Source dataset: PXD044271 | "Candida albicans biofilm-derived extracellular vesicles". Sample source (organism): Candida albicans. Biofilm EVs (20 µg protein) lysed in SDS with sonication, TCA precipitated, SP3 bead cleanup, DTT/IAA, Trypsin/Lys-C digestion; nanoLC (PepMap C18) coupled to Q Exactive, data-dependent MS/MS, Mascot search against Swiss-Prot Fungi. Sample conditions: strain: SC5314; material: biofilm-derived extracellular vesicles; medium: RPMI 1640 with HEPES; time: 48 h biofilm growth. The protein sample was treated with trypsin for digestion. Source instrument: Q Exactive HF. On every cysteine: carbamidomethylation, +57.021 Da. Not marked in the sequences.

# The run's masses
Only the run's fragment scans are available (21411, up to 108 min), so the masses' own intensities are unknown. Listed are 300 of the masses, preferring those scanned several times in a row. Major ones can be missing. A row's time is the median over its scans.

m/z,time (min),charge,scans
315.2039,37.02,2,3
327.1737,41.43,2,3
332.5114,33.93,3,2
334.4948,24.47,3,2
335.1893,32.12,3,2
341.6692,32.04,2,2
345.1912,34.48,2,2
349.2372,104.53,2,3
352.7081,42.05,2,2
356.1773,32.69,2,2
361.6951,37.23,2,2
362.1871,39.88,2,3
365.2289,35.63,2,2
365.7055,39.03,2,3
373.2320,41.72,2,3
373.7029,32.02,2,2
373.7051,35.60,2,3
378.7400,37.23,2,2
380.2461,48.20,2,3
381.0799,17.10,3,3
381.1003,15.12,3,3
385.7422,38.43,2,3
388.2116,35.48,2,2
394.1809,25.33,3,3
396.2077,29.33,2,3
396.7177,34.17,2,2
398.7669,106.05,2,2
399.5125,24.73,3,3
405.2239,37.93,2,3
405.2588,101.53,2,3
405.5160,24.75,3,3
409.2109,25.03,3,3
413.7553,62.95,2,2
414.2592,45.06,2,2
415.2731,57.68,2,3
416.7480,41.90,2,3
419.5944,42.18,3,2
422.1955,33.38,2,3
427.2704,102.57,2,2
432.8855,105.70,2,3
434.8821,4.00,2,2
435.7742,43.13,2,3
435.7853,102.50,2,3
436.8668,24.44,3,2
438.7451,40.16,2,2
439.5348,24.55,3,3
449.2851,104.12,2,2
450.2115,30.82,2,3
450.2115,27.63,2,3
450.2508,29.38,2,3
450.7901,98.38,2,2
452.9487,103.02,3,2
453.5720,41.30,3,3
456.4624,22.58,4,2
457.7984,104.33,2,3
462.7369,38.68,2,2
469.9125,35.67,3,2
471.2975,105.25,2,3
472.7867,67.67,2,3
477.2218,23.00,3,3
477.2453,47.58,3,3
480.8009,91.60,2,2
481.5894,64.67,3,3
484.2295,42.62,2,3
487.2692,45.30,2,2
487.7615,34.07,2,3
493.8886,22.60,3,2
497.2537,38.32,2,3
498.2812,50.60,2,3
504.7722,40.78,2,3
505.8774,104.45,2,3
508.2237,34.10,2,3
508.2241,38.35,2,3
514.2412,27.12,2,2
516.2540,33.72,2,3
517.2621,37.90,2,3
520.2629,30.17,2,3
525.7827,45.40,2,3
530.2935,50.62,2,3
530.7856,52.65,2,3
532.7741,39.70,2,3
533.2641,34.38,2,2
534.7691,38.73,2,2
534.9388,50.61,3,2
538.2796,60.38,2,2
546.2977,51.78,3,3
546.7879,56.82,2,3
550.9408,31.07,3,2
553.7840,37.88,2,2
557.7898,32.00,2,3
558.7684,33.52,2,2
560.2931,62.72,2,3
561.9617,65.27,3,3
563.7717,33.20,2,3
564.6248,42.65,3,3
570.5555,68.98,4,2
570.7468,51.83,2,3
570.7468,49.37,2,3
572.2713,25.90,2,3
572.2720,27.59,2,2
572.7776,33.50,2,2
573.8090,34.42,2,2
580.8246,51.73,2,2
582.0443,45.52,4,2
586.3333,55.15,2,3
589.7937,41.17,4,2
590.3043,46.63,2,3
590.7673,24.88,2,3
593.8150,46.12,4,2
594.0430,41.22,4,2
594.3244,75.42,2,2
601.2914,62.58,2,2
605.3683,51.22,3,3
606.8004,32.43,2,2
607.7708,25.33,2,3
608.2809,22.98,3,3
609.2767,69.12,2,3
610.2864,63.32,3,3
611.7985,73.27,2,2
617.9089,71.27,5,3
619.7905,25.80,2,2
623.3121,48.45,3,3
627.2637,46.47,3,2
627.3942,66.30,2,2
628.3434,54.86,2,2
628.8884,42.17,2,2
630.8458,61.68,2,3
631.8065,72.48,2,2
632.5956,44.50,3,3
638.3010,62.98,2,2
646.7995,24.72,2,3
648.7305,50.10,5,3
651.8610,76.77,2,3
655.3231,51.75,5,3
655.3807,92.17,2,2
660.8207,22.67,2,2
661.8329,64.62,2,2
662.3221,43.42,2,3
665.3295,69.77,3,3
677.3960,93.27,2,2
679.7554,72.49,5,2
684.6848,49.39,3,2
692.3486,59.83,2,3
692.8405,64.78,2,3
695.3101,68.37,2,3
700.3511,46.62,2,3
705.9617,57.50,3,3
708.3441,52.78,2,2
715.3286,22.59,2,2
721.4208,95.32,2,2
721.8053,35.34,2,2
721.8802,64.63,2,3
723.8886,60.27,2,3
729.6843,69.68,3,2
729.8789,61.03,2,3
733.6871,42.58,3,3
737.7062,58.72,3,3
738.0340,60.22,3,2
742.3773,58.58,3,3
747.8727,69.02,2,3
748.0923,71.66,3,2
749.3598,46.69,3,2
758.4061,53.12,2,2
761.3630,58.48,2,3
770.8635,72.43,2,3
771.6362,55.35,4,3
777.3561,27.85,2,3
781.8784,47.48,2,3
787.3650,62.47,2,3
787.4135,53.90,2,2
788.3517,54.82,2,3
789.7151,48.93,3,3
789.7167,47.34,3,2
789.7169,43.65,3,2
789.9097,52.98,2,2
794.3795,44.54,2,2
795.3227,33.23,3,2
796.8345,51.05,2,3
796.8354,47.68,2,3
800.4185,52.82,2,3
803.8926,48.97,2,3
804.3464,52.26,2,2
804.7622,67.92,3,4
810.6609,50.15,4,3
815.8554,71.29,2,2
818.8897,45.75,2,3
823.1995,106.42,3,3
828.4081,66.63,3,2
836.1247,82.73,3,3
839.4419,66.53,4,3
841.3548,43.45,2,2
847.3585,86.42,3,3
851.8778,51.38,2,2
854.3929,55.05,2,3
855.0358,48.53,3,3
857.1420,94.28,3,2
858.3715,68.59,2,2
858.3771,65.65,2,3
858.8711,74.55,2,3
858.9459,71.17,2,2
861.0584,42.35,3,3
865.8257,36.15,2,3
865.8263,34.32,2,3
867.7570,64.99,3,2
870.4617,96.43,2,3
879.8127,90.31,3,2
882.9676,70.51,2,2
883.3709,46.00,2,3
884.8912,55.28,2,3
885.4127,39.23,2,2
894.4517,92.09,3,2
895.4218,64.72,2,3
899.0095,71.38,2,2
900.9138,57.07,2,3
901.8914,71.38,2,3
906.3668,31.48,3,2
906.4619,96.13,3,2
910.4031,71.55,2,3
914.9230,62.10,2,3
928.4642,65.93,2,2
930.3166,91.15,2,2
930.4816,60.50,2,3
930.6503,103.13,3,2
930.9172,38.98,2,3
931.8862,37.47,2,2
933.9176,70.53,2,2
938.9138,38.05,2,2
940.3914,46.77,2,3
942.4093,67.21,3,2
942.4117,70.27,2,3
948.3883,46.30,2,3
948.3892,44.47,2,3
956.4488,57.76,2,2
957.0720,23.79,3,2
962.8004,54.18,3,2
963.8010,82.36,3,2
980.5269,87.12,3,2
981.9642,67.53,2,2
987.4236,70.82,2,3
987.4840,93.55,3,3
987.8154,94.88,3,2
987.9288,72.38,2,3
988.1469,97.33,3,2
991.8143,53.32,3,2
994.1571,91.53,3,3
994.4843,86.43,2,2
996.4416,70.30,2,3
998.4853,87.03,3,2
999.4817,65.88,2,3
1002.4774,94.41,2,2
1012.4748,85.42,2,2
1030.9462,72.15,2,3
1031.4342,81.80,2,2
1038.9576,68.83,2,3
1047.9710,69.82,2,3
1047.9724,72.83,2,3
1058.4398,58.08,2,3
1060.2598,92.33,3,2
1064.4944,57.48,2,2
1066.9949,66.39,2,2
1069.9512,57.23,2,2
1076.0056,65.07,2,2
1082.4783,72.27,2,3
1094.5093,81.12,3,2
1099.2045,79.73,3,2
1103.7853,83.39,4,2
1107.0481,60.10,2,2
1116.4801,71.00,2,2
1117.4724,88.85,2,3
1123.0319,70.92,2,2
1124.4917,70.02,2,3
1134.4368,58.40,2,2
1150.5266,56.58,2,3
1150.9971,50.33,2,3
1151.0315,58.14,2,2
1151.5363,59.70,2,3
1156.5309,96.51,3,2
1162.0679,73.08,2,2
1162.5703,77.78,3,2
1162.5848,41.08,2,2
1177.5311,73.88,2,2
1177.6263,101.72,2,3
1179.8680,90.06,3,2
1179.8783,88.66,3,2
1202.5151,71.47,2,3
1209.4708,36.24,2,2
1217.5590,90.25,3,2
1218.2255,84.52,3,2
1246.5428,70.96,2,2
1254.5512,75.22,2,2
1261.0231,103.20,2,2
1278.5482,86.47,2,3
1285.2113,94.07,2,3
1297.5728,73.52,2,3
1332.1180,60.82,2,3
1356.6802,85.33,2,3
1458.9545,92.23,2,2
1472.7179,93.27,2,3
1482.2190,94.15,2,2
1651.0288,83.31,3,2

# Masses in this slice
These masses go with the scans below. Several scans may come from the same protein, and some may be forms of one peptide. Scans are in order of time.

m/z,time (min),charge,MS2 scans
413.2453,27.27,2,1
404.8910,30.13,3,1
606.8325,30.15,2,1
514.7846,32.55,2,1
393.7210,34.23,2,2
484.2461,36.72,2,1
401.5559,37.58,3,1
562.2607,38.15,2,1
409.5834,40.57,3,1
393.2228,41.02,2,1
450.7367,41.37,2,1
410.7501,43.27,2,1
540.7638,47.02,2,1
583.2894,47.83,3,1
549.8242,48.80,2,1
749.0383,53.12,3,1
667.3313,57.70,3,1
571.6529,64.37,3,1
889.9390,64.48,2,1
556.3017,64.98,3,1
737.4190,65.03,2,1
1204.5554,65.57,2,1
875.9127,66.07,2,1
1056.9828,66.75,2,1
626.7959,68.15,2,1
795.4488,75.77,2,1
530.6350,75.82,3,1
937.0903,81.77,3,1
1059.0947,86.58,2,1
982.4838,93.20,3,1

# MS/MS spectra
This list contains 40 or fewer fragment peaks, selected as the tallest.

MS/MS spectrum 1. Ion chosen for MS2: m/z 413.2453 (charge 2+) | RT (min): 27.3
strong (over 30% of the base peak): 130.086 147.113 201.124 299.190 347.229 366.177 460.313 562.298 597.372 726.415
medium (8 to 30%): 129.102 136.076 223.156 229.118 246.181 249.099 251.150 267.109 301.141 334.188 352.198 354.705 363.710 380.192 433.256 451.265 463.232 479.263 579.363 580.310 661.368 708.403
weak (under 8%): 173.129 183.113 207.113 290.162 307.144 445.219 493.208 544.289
Ion assignments:
147.113 → y1 +K
246.181 → y2 +V
347.229 → y3 +T
460.313 → y4 +I
597.372 → y5 +H
299.190 → y5++
726.415 → y6 +E
363.710 → y6++
229.118 → b2 +VE
366.177 → b3 +H
479.263 → b4 +I
580.310 → b5 +T
129.102 → y1-H2O
130.086 → y1-NH3
579.363 → y5-H2O
708.403 → y6-H2O
354.705 → y6-H2O++
562.298 → b5-H2O
661.368 → b6-H2O
201.124 → a2
451.265 → a4
223.156 → internal HI-CO
249.099 → internal EH-H2O
251.150 → internal HI
267.109 → internal EH
334.188 → internal HIT-H2O
352.198 → internal HIT
380.192 → internal EHI
Likeliest peptide: VEHITVK - 99%

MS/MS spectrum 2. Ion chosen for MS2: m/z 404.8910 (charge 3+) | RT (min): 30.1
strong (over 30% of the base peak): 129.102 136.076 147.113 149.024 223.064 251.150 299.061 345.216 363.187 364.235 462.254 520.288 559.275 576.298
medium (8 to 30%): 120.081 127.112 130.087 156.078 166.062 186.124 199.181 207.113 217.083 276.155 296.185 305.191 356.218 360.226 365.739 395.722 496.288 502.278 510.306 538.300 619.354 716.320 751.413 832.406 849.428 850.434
Ion assignments:
147.113 → y1 +K
276.155 → y2 +E
363.187 → y3 +S
462.254 → y4 +V
576.298 → y5 +N
849.428 → y8 +SSV
364.235 → b3 +IIH
538.300 → b5 +SS
751.413 → b7 +VN
129.102 → y1-H2O
130.087 → y1-NH3
559.275 → y5-NH3
832.406 → y8-NH3
520.288 → b5-H2O
619.354 → b6-H2O
199.181 → a2
510.306 → a5
217.083 → internal SE
251.150 → internal IH
Likeliest peptide: IIHSSVNVSEK - 99%

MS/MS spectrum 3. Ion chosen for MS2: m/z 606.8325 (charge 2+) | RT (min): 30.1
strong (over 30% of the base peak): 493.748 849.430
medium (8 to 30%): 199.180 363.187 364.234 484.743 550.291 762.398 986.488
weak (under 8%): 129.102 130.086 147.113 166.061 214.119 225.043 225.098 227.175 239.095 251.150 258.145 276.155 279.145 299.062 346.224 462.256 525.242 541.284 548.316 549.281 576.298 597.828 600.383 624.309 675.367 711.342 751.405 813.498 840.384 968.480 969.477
The same neutral mass as scan 2, in a different charge state and at about the same time. Shared peaks include scan 2's b3, b7, y1, y2, y3, y4, y5 and y8.
Ion assignments:
147.113 → y1 +K
276.155 → y2 +E
363.187 → y3 +S
462.256 → y4 +V
576.298 → y5 +N
675.367 → y6 +V
762.398 → y7 +S
849.430 → y8 +S
986.488 → y9 +H
493.748 → y9++
550.291 → y10++ +I
227.175 → b2 +II
364.234 → b3 +H
751.405 → b7
129.102 → y1-H2O
130.086 → y1-NH3
258.145 → y2-H2O
968.480 → y9-H2O
484.743 → y9-H2O++
541.284 → y10-H2O++
346.224 → b3-H2O
199.180 → a2
597.828 → precursor-H2O++
214.119 → internal VN
225.098 → internal HS
251.150 → internal IH
969.477 → y9-H2O isotope
Likeliest peptide: IIHSSVNVSEK - 99%

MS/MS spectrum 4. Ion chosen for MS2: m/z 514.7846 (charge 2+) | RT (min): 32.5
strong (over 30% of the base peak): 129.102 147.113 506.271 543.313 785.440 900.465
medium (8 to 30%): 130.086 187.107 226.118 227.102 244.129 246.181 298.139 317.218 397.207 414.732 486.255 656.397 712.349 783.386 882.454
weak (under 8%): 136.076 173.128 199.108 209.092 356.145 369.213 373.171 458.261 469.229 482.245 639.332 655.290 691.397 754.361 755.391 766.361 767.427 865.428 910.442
Ion assignments:
147.113 → y1 +K
246.181 → y2 +V
317.218 → y3 +A
543.313 → y5 +PE
656.397 → y6 +L
785.440 → y7 +E
900.465 → y8 +D
244.129 → b2 +KD
373.171 → b3 +E
486.255 → b4 +L
712.349 → b6 +PE
783.386 → b7 +A
882.454 → b8 +V
129.102 → y1-H2O
130.086 → y1-NH3
767.427 → y7-H2O
226.118 → b2-H2O
227.102 → b2-NH3
356.145 → b3-NH3
469.229 → b4-NH3
766.361 → b7-NH3
865.428 → b8-NH3
458.261 → a4
755.391 → a7
506.271 → precursor-NH3++
298.139 → internal PEA
397.207 → internal PEAV
Likeliest peptide: KDELPEAVK - 99%

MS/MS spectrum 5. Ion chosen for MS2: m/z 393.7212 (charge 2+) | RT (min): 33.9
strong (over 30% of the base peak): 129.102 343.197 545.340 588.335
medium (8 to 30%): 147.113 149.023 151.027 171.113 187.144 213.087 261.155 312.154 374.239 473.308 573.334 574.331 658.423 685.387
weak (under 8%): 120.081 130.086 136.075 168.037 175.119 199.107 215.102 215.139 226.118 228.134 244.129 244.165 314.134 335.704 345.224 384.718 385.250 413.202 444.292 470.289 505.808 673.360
Ion assignments:
147.113 → y1 +K
261.155 → y2 +N
374.239 → y3 +L
473.308 → y4 +V
588.335 → y5 +D
685.387 → y6 +P
343.197 → y6++
199.107 → b2 +TP
314.134 → b3 +D
413.202 → b4 +V
129.102 → y1-H2O
130.086 → y1-NH3
244.129 → y2-NH3
171.113 → a2
384.718 → precursor-H2O++
213.087 → internal PD
215.102 → internal DV
228.134 → internal LN
312.154 → internal PDV
Likeliest peptide: TPDVLNK - 99%
Another precursor seems to contribute: KLTVGLR (2+, m/z 393.76): y1 175.119, y3 345.224, y4 444.292, y5 545.340, y6 658.423

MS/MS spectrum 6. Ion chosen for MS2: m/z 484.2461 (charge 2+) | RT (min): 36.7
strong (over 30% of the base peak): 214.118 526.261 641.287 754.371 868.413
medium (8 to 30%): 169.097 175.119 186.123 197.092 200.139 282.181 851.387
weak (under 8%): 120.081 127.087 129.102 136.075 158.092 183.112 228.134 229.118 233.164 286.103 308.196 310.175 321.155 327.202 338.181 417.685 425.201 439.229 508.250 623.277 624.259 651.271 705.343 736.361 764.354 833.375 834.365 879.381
Ion assignments:
175.119 → y1 +R
338.181 → y2 +Y
439.229 → y3 +T
526.261 → y4 +S
641.287 → y5 +D
754.371 → y6 +I
868.413 → y7 +N
214.118 → b2 +VN
327.202 → b3 +I
158.092 → y1-NH3
321.155 → y2-NH3
508.250 → y4-H2O
623.277 → y5-H2O
624.259 → y5-NH3
736.361 → y6-H2O
851.387 → y7-NH3
197.092 → b2-NH3
310.175 → b3-NH3
425.201 → b4-NH3
186.123 → a2
200.139 → internal NI-CO
228.134 → internal NI
229.118 → internal ID
136.075 → immonium Y
Likeliest peptide: VNIDSTYR - 99%

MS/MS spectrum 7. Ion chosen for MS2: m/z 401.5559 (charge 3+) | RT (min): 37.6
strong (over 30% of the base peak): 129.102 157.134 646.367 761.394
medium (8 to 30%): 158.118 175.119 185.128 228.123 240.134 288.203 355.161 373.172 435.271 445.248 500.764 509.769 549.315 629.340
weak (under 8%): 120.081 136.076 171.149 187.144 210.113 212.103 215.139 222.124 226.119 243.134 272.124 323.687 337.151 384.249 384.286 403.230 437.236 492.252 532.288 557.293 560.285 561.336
Ion assignments:
175.119 → y1 +R
288.203 → y2 +I
435.271 → y3 +F
549.315 → y4 +N
646.367 → y5 +P
323.687 → y5++
761.394 → y6 +D
445.248 → y7++ +K
509.769 → y8++ +E
185.128 → b2 +AI
557.293 → b5 +EKD
532.288 → y4-NH3
629.340 → y5-NH3
500.764 → y8-H2O++
157.134 → a2
212.103 → internal PN
215.139 → internal IE-CO
243.134 → internal IE
355.161 → internal EKD-H2O
373.172 → internal EKD
120.081 → immonium F
Likeliest peptide: AIEKDPNFIR - 99%

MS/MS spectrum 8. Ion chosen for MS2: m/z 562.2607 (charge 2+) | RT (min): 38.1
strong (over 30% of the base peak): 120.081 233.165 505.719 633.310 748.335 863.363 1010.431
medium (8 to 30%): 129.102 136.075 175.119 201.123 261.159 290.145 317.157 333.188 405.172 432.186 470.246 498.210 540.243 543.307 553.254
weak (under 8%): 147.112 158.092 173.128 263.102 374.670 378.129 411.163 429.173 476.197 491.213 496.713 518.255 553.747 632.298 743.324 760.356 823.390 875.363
Ion assignments:
175.119 → y1 +R
333.188 → y3 +GT
470.246 → y4 +H
633.310 → y5 +Y
317.157 → y5++
748.335 → y6 +D
374.670 → y6++
863.363 → y7 +D
432.186 → y7++
1010.431 → y8 +F
505.719 → y8++
261.159 → b2 +LF
491.213 → b4 +DD
158.092 → y1-NH3
496.713 → y8-H2O++
233.165 → a2
553.254 → precursor-H2O++
553.747 → precursor-NH3++
263.102 → internal FD
378.129 → internal FDD
120.081 → immonium F
136.075 → immonium Y
Likeliest peptide: LFDDYHGTR - 99%

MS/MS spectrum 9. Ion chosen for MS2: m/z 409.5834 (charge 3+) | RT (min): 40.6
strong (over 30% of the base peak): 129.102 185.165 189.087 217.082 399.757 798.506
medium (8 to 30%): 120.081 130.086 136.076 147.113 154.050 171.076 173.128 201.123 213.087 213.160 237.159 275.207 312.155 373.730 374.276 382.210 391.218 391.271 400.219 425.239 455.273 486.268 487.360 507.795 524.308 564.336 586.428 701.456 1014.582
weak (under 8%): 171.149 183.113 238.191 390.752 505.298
Ion assignments:
147.113 → y1 +K
275.207 → y2 +K
374.276 → y3 +V
487.360 → y4 +I
586.428 → y5 +V
701.456 → y6 +D
798.506 → y7 +P
399.757 → y7++
1014.582 → y9 +SE
507.795 → y9++
564.336 → y10++ +L
213.160 → b2 +VL
129.102 → y1-H2O
130.086 → y1-NH3
390.752 → y7-H2O++
455.273 → y8-H2O++
185.165 → a2
173.128 → internal LS-CO
183.113 → internal LS-H2O
189.087 → internal SE-CO
201.123 → internal LS
213.087 → internal PD
217.082 → internal SE
312.155 → internal PDV
425.239 → internal PDVI
524.308 → internal PDVIV
Likeliest peptide: VLSEPDVIVKK - 99%

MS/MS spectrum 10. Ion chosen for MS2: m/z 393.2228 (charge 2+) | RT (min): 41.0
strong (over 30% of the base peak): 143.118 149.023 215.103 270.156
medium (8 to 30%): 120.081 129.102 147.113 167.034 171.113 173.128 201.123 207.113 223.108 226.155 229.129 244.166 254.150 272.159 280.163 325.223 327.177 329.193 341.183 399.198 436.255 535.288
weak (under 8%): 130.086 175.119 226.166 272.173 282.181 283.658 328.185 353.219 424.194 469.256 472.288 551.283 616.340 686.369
Ion assignments:
147.113 → y1 +K
686.369 → y6
215.103 → b2 +VD
328.185 → b3 +I
129.102 → y1-H2O
130.086 → y1-NH3
341.183 → y3-H2O
Likeliest peptide: VDIVPDK - 70% / anything else - 30%

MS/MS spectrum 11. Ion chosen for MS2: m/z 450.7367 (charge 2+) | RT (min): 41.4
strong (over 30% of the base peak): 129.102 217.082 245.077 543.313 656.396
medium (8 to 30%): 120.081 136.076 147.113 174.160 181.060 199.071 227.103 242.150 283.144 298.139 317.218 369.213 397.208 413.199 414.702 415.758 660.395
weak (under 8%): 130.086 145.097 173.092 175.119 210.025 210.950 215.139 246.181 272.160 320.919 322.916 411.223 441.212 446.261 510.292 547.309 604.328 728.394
Relative to scan 4, this peptide measures about 128.10 Da lighter. Shared peaks include that scan's y1, y2, y3, y5 and y6. Shifted by that mass: that scan's b3 to 245.077 (b2 here).
Ion assignments:
147.113 → y1 +K
246.181 → y2 +V
317.218 → y3 +A
446.261 → y4 +E
543.313 → y5 +P
272.160 → y5++
656.396 → y6 +L
245.077 → b2 +DE
129.102 → y1-H2O
130.086 → y1-NH3
217.082 → a2
227.103 → internal PE
298.139 → internal PEA
397.208 → internal PEAV
411.223 → internal LPEA
Likeliest peptide: DELPEAVK - 98%

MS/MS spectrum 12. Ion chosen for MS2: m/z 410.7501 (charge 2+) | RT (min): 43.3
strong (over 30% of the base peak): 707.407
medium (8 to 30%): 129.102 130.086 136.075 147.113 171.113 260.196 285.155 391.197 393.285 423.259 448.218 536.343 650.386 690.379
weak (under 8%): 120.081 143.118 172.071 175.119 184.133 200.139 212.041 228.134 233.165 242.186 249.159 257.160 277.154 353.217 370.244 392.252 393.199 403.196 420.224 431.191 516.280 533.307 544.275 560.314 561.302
Ion assignments:
147.113 → y1 +K
260.196 → y2 +L
423.259 → y3 +Y
536.343 → y4 +I
650.386 → y5 +N
707.407 → y6 +G
171.113 → b2 +LG
285.155 → b3 +N
561.302 → b5 +IY
129.102 → y1-H2O
130.086 → y1-NH3
242.186 → y2-H2O
690.379 → y6-NH3
544.275 → b5-NH3
143.118 → a2
257.160 → a3
533.307 → a5
172.071 → internal GN
200.139 → internal NI-CO
228.134 → internal NI
249.159 → internal IY-CO
277.154 → internal IY
391.197 → internal NIY
448.218 → internal GNIY
136.075 → immonium Y
Likeliest peptide: LGNIYLK - 99%

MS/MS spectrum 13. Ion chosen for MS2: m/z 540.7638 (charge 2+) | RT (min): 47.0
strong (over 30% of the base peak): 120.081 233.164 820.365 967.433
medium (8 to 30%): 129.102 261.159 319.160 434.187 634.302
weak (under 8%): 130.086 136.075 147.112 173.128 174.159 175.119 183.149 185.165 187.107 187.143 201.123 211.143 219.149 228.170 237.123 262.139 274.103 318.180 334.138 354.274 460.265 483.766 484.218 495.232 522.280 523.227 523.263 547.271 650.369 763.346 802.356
Ion assignments:
147.112 → y1 +K
262.139 → y2 +D
319.160 → y3 +G
434.187 → y4 +D
547.271 → y5 +I
634.302 → y6 +S
763.346 → y7 +E
820.365 → y8 +G
967.433 → y9 +F
484.218 → y9++
261.159 → b2 +IF
318.180 → b3 +G
129.102 → y1-H2O
130.086 → y1-NH3
802.356 → y8-H2O
233.164 → a2
173.128 → internal SI-CO
201.123 → internal SI
274.103 → internal GES
334.138 → internal FGE
120.081 → immonium F
Likeliest peptide: IFGESIDGDK - 99%

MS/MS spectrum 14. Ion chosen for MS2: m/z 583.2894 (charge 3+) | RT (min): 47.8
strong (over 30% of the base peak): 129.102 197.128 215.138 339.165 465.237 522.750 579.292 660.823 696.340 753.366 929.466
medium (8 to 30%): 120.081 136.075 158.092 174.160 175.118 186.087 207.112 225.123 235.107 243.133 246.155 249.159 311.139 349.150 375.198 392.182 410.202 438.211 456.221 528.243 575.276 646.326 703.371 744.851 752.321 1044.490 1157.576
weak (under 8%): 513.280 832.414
Ion assignments:
175.118 → y1 +R
246.155 → y2 +A
375.198 → y3 +E
575.276 → y5 +AE
703.371 → y6 +K
832.414 → y7 +E
929.466 → y8 +P
465.237 → y8++
1044.490 → y9 +D
522.750 → y9++
1157.576 → y10 +I
579.292 → y10++
660.823 → y11++ +Y
696.340 → y12++ +A
753.366 → y13++ +N
243.133 → b2 +EL
158.092 → y1-NH3
744.851 → y13-NH3++
225.123 → b2-H2O
339.165 → b3-H2O
410.202 → b4-H2O
215.138 → a2
186.087 → internal NA
207.112 → internal AY-CO
235.107 → internal AY
349.150 → internal NAY
392.182 → internal YID
136.075 → immonium Y
Likeliest peptide: ELNAYIDPEKAEEAR - 99%

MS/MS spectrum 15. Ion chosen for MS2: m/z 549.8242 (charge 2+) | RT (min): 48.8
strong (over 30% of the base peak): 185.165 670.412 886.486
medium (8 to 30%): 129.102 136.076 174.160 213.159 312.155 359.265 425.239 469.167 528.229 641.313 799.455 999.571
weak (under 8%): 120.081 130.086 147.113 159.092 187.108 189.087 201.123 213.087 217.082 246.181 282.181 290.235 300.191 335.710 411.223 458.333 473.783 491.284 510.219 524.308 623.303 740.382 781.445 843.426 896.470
Against scan 9, this peptide measures about 128.09 Da lighter. Shared peaks include scan 9's b2 and y1. Moved by the same mass, divided by the ion's charge: scan 9's y3 to 246.181 (y2 here), y4 to 359.265 (y3 here), y5 to 458.333 (y4 here), y7 to 670.412 (y6 here), y7++ to 335.710 (y6++ here).
Ion assignments:
147.113 → y1 +K
246.181 → y2 +V
359.265 → y3 +I
458.333 → y4 +V
670.412 → y6 +PD
335.710 → y6++
799.455 → y7 +E
886.486 → y8 +S
999.571 → y9 +L
213.159 → b2 +VL
300.191 → b3 +S
641.313 → b6 +EPD
740.382 → b7 +V
129.102 → y1-H2O
130.086 → y1-NH3
781.445 → y7-H2O
491.284 → y9-H2O++
282.181 → b3-H2O
411.223 → b4-H2O
623.303 → b6-H2O
185.165 → a2
189.087 → internal SE-CO
201.123 → internal LS
213.087 → internal PD
217.082 → internal SE
312.155 → internal PDV
425.239 → internal PDVI
524.308 → internal PDVIV
Likeliest peptide: VLSEPDVIVK - 99%

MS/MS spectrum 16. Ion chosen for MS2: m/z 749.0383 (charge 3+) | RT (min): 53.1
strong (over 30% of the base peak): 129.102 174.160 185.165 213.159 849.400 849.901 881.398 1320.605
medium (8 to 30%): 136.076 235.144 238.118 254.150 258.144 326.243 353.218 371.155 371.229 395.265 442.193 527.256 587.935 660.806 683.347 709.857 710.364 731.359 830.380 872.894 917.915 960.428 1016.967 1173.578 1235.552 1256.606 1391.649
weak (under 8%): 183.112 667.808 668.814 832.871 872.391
Ion assignments: none
Likeliest peptide: no confident match

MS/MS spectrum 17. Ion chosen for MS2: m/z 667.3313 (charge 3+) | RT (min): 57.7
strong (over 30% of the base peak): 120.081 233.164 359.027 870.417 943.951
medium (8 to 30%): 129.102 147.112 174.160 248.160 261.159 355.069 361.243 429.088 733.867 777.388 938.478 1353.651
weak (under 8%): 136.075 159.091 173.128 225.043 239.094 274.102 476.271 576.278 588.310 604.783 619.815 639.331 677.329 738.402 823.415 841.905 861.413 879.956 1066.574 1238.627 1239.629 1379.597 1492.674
Relative to scan 13, the neutral mass is about 919.46 Da heavier. The peaks in common include scan 13's b2 and y1. Shifted by that mass, divided by the ion's charge: that scan's y3 to 1238.627 (y11 here), y4 to 1353.651 (y12 here), y9++ to 943.951 (y17++ here).
Ion assignments:
147.112 → y1 +K
248.160 → y2 +T
361.243 → y3 +I
476.271 → y4 +D
639.331 → y5 +Y
738.402 → y6 +V
938.478 → y8 +AE
1066.574 → y9 +K
1238.627 → y11 +GD
619.815 → y11++
1353.651 → y12 +D
677.329 → y12++
733.867 → y13++ +I
777.388 → y14++ +S
841.905 → y15++ +E
870.417 → y16++ +G
943.951 → y17++ +F
261.159 → b2 +IF
129.102 → y1-H2O
861.413 → y16-H2O++
233.164 → a2
274.102 → internal GES
120.081 → immonium F
136.075 → immonium Y
1239.629 → y11 isotope
Likeliest peptide: IFGESIDGDKAEVYDITK - 99%

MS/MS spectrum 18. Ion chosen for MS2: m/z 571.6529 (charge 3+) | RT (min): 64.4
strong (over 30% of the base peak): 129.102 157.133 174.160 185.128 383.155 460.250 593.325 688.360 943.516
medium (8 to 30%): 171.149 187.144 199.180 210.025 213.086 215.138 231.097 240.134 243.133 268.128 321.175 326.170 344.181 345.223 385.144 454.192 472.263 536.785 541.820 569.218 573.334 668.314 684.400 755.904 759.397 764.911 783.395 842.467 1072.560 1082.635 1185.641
Ion assignments:
321.175 → y3 +SSK
684.400 → y6 +HLI
842.467 → y8 +SA
943.516 → y9 +T
472.263 → y9++
1072.560 → y10 +E
536.785 → y10++
1185.641 → y11 +L
593.325 → y11++
764.911 → y14++ +ETI
185.128 → b2 +AI
129.102 → y1-H2O
755.904 → y14-H2O++
157.133 → a2
326.170 → internal IET-H2O
344.181 → internal IET
Likeliest peptide: AIETILETSAHLISSK - 90%

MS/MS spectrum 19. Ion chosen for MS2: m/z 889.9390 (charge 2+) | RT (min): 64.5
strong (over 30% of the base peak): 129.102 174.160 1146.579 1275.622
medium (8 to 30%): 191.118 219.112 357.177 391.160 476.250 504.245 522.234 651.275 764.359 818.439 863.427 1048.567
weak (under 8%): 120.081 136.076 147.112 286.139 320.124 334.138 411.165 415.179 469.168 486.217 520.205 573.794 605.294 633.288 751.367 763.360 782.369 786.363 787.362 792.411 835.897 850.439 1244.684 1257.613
Ion assignments:
147.112 → y1 +K
522.234 → y5
651.275 → y6 +E
764.359 → y7 +L
863.427 → y8 +V
1146.579 → y11 +PSV
573.794 → y11++
1275.622 → y12 +E
219.112 → b2 +AF
334.138 → b3 +D
391.160 → b4 +G
504.245 → b5 +I
633.288 → b6 +E
129.102 → y1-H2O
191.118 → a2
476.250 → a5
605.294 → a6
286.139 → internal DGI
320.124 → internal FDG
415.179 → internal DGIE
120.081 → immonium F
Likeliest peptide: AFDGIEPSVVLECSGAK - 99%

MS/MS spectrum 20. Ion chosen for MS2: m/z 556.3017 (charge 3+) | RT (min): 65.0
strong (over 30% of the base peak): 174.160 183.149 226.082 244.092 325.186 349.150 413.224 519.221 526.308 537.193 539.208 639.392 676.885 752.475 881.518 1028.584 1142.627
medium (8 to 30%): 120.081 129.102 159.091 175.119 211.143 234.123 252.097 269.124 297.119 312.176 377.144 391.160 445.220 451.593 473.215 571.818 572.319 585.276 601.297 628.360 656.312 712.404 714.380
Ion assignments:
175.119 → y1 +R
312.176 → y2 +H
413.224 → y3 +T
526.308 → y4 +I
639.392 → y5 +L
752.475 → y6 +L
881.518 → y7 +E
1028.584 → y8 +F
1142.627 → y9 +N
571.818 → y9++
628.360 → y10++ +I
676.885 → y11++ +P
451.593 → y11+++
712.404 → y12++ +A
244.092 → b2 +EN
226.082 → b2-H2O
297.119 → b3-H2O
183.149 → internal PI-CO
211.143 → internal PI
325.186 → internal PIN
391.160 → internal NFE
601.297 → internal PINFE
714.380 → internal PINFEL
120.081 → immonium F
572.319 → y9++ isotope
Likeliest peptide: ENAPINFELLITHR - 99%

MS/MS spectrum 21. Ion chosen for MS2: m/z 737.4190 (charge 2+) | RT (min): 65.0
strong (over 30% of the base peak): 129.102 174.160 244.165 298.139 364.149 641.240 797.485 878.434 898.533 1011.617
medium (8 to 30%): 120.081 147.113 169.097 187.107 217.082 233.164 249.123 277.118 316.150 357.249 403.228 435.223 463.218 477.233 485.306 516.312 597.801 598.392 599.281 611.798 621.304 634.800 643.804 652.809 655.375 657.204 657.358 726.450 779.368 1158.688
Ion assignments:
147.113 → y1 +K
244.165 → y2 +P
357.249 → y3 +L
485.306 → y4 +Q
598.392 → y5 +L
726.450 → y6 +Q
797.485 → y7 +A
898.533 → y8 +T
1011.617 → y9 +L
1158.688 → y10 +F
187.107 → b2 +VS
316.150 → b3 +E
463.218 → b4 +F
129.102 → y1-H2O
169.097 → b2-H2O
298.139 → b3-H2O
435.223 → a4
217.082 → internal SE
249.123 → internal EF-CO
277.118 → internal EF
364.149 → internal SEF
477.233 → internal SEFL
120.081 → immonium F
Likeliest peptide: VSEFLTAQLQLPK - 99%

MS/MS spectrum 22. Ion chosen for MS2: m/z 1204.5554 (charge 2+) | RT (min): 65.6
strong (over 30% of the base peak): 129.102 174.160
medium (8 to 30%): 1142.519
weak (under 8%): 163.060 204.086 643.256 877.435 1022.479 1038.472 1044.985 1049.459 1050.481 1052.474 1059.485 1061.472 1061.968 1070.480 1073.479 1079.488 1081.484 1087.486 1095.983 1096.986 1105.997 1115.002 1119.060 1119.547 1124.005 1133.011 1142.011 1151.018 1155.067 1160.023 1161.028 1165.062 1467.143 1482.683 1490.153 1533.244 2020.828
Ion assignments: none
Likeliest peptide: none found

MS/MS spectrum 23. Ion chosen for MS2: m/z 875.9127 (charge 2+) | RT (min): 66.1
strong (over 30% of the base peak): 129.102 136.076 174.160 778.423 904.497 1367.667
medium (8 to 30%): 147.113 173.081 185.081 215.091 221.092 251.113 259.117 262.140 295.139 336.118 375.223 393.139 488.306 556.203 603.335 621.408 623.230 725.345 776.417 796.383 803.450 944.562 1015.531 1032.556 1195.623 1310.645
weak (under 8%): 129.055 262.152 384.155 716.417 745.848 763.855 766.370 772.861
Ion assignments:
147.113 → y1 +K
262.140 → y2 +D
375.223 → y3 +L
488.306 → y4 +I
603.335 → y5 +D
716.417 → y6 +I
803.450 → y7 +S
904.497 → y8 +T
1032.556 → y9 +Q
1195.623 → y10 +Y
1310.645 → y11 +D
1367.667 → y12 +G
221.092 → b2 +YG
384.155 → b3 +Y
556.203 → b5 +GD
129.102 → y1-H2O
1015.531 → y9-NH3
336.118 → internal YGD
393.139 → internal GYGD
136.076 → immonium Y
Likeliest peptide: YGYGDYQTSIDILDK - 99%

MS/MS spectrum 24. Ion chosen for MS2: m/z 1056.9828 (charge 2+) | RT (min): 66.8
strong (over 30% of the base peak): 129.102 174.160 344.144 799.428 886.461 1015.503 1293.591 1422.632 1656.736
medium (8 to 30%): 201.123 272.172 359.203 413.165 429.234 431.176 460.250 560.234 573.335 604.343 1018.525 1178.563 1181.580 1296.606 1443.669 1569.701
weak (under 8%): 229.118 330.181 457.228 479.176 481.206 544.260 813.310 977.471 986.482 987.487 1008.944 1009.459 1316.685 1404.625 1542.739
Ion assignments:
272.172 → y2 +PR
359.203 → y3 +S
460.250 → y4 +T
573.335 → y5 +I
799.428 → y7 +PE
886.461 → y8 +S
1015.503 → y9 +E
1178.563 → y10 +Y
1293.591 → y11 +D
1422.632 → y12 +E
1569.701 → y13 +F
1656.736 → y14 +S
229.118 → b2 +ID
344.144 → b3 +D
457.228 → b4 +I
544.260 → b5 +S
1404.625 → y12-H2O
201.123 → a2
429.234 → a4
431.176 → internal DDIS
479.176 → internal SFED
Likeliest peptide: IDDISFEDYESPEITSPR - 99%

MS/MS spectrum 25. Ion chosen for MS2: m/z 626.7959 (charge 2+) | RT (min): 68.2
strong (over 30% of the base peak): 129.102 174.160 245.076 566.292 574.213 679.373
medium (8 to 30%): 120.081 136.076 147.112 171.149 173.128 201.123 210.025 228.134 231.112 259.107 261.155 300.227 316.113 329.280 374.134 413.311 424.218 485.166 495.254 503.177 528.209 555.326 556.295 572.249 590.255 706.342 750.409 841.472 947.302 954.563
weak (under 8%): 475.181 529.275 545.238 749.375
Ion assignments:
147.112 → y1 +K
261.155 → y2 +N
424.218 → y3 +Y
495.254 → y4 +A
566.292 → y5 +A
679.373 → y6 +I
750.409 → y7 +A
259.107 → b2 +[Gln->pyro-Glu]-QF
374.134 → b3 +D
503.177 → b4 +E
574.213 → b5 +A
129.102 → y1-H2O
485.166 → b4-H2O
231.112 → a2
475.181 → a4
245.076 → internal DE
316.113 → internal DEA
120.081 → immonium F
136.076 → immonium Y
Likeliest peptide: [Gln->pyro-Glu]-QFDEAIAAYNK - 99%

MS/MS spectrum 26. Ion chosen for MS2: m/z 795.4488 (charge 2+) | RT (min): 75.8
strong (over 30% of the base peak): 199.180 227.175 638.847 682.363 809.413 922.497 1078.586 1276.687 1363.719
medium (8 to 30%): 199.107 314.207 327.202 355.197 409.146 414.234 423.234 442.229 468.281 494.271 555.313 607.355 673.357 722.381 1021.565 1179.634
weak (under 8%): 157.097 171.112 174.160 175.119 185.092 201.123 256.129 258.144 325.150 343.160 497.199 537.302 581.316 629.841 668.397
Ion assignments:
175.119 → y1 +R
423.234 → y3 +TF
494.271 → y4 +A
607.355 → y5 +L
722.381 → y6 +D
809.413 → y7 +S
922.497 → y8 +I
1021.565 → y9 +V
1078.586 → y10 +G
1179.634 → y11 +T
1276.687 → y12 +P
638.847 → y12++
1363.719 → y13 +S
682.363 → y13++
227.175 → b2 +II
314.207 → b3 +S
668.397 → b7
581.316 → y11-H2O++
629.841 → y12-H2O++
673.357 → y13-H2O++
199.180 → a2
157.097 → internal GV
171.112 → internal PT-CO
185.092 → internal SP
199.107 → internal PT
201.123 → internal IS
256.129 → internal PTG
258.144 → internal TGV
343.160 → internal SPTG
355.197 → internal PTGV
468.281 → internal PTGVI
555.313 → internal PTGVIS
Likeliest peptide: IISPTGVISDLATFR - 99%

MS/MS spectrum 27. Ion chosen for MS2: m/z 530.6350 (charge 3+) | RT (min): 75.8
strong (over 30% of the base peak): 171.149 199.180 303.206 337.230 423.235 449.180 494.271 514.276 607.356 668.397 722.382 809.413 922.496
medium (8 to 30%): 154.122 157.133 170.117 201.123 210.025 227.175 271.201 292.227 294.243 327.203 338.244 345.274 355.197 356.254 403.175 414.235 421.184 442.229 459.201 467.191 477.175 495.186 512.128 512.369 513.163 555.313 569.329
Same neutral mass as scan 26, at another charge and at about the same time. The peaks in common include that scan's b2, b7, y3, y4, y5, y6, y7 and y8.
Ion assignments:
423.235 → y3 +TFR
494.271 → y4 +A
607.356 → y5 +L
722.382 → y6 +D
809.413 → y7 +S
922.496 → y8 +I
227.175 → b2 +II
569.329 → b6
668.397 → b7 +V
199.180 → a2
355.197 → internal PTGV
555.313 → internal PTGVIS
Likeliest peptide: IISPTGVISDLATFR - 99%

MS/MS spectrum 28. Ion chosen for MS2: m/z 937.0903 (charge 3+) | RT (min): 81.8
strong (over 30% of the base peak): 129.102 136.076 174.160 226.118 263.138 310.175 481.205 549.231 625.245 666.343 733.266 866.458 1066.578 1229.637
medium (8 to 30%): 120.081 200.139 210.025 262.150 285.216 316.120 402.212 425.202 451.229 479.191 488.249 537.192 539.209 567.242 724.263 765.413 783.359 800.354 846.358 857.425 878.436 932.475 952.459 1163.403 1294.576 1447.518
Ion assignments:
310.175 → y2 +YK
425.202 → y3 +D
666.343 → y6 +GAI
765.413 → y7 +V
866.458 → y8 +T
1066.578 → y10 +SI
1229.637 → y11 +Y
1163.403 → b10
129.102 → y1-H2O
1447.518 → b13-H2O
120.081 → immonium F
136.076 → immonium Y
Likeliest peptide: FGDSCNFDGYTNSIYSITVGAIDYK via the M+2 peak - 90%

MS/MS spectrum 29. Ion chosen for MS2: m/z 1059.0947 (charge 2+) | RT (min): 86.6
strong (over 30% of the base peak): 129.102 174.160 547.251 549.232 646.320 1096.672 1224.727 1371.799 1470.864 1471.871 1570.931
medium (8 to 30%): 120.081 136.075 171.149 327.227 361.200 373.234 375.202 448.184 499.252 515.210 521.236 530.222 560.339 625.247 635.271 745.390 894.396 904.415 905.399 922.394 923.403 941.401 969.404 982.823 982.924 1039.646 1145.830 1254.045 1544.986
Ion assignments:
560.339 → y6
1039.646 → y11
1096.672 → y12 +G
1224.727 → y14 +GA
1371.799 → y15 +F
1470.864 → y16 +V
448.184 → b4
547.251 → b5 +V
646.320 → b6 +V
745.390 → b7 +V
129.102 → y1-H2O
530.222 → b5-NH3
375.202 → internal VFGA
120.081 → immonium F
1471.871 → y16 isotope
Likeliest peptide: FGENVVVFGAGPVGLLTAAVAK via the M+1 peak - 90%

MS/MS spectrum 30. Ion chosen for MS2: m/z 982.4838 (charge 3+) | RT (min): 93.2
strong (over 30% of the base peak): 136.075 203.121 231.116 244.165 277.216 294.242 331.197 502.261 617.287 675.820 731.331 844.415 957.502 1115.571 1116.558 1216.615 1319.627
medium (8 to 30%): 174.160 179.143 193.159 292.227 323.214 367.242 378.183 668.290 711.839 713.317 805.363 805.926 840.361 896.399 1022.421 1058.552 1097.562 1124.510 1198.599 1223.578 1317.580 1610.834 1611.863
Ion assignments:
668.290 → y6
896.399 → y8 +VE
1124.510 → y10 +DL
1223.578 → y11 +V
331.197 → y3-CH4SO
1319.627 → y12-NH3
136.075 → immonium Y
Likeliest peptide: YVGGSVEASCALGVADAIVDLVESGETM[Oxidation]K via the M+2 peak - 60% / anything else - 40%

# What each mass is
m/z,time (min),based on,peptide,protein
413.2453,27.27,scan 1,VEHITVK,KEX2
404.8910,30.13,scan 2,IIHSSVNVSEK,KEX2
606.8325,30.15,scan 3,IIHSSVNVSEK,KEX2
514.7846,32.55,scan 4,KDELPEAVK,STI1
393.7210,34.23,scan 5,TPDVLNK,STI1
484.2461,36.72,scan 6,VNIDSTYR,KEX2
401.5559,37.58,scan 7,AIEKDPNFIR,STI1
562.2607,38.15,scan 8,LFDDYHGTR,KEX2
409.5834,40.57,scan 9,VLSEPDVIVKK,KEX2
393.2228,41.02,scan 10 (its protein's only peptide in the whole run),VDIVPDK (uncertain),"CAF17, if the peptide is right (rests on one peptide)"
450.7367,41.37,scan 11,DELPEAVK,STI1
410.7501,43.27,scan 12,LGNIYLK,STI1
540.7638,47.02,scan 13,IFGESIDGDK,KEX2
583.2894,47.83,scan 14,ELNAYIDPEKAEEAR,STI1
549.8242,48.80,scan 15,VLSEPDVIVK,KEX2
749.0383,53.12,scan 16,unknown,-
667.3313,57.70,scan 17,IFGESIDGDKAEVYDITK,KEX2
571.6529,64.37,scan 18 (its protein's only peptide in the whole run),AIETILETSAHLISSK,HIS1 (rests on one peptide)
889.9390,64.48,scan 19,AFDGIEPSVVLECSGAK,XYL2
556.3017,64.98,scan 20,ENAPINFELLITHR,XYL2
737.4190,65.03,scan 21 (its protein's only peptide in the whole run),VSEFLTAQLQLPK,SUI1 (rests on one peptide)
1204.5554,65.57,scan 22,unknown,-
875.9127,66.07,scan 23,YGYGDYQTSIDILDK,XYL2
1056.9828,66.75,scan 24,IDDISFEDYESPEITSPR,XYL2
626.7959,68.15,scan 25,[Gln->pyro-Glu]-QFDEAIAAYNK,STI1
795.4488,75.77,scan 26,IISPTGVISDLATFR,KEX2
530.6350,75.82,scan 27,IISPTGVISDLATFR,KEX2
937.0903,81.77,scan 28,FGDSCNFDGYTNSIYSITVGAIDYK via the M+2 peak,KEX2
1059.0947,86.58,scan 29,FGENVVVFGAGPVGLLTAAVAK via the M+1 peak,XYL2
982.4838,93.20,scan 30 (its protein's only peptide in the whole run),YVGGSVEASCALGVADAIVDLVESGETM[Oxidation]K via the M+2 peak (uncertain),"HIS1, if the peptide is right (rests on one peptide)"

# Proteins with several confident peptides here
- Scans 1, 2, 3, 6, 8, 9, 13, 15, 17, 26, 27 and 28: 10 peptides of Kexin (KEX2, A0A1D8PEG3). These scans cover residues 246-254, 318-328, 355-379, 533-543, 553-567, 574-588 and 641-658 of its 936 residues.
- Scans 4, 5, 7, 11, 12, 14 and 25: 7 peptides of Hsp90 cochaperone (STI1, A0A1D8PN90). These scans cover residues 280-290, 345-360, 371-377, 389-403 and 459-468 of its 589 residues.
- Scans 19, 20, 23, 24 and 29: 5 peptides of L-iditol 2-dehydrogenase (XYL2, A0A1D8PUB4). These scans cover residues 11-28, 174-195, 236-252, 298-312 and 319-332 of its 360 residues.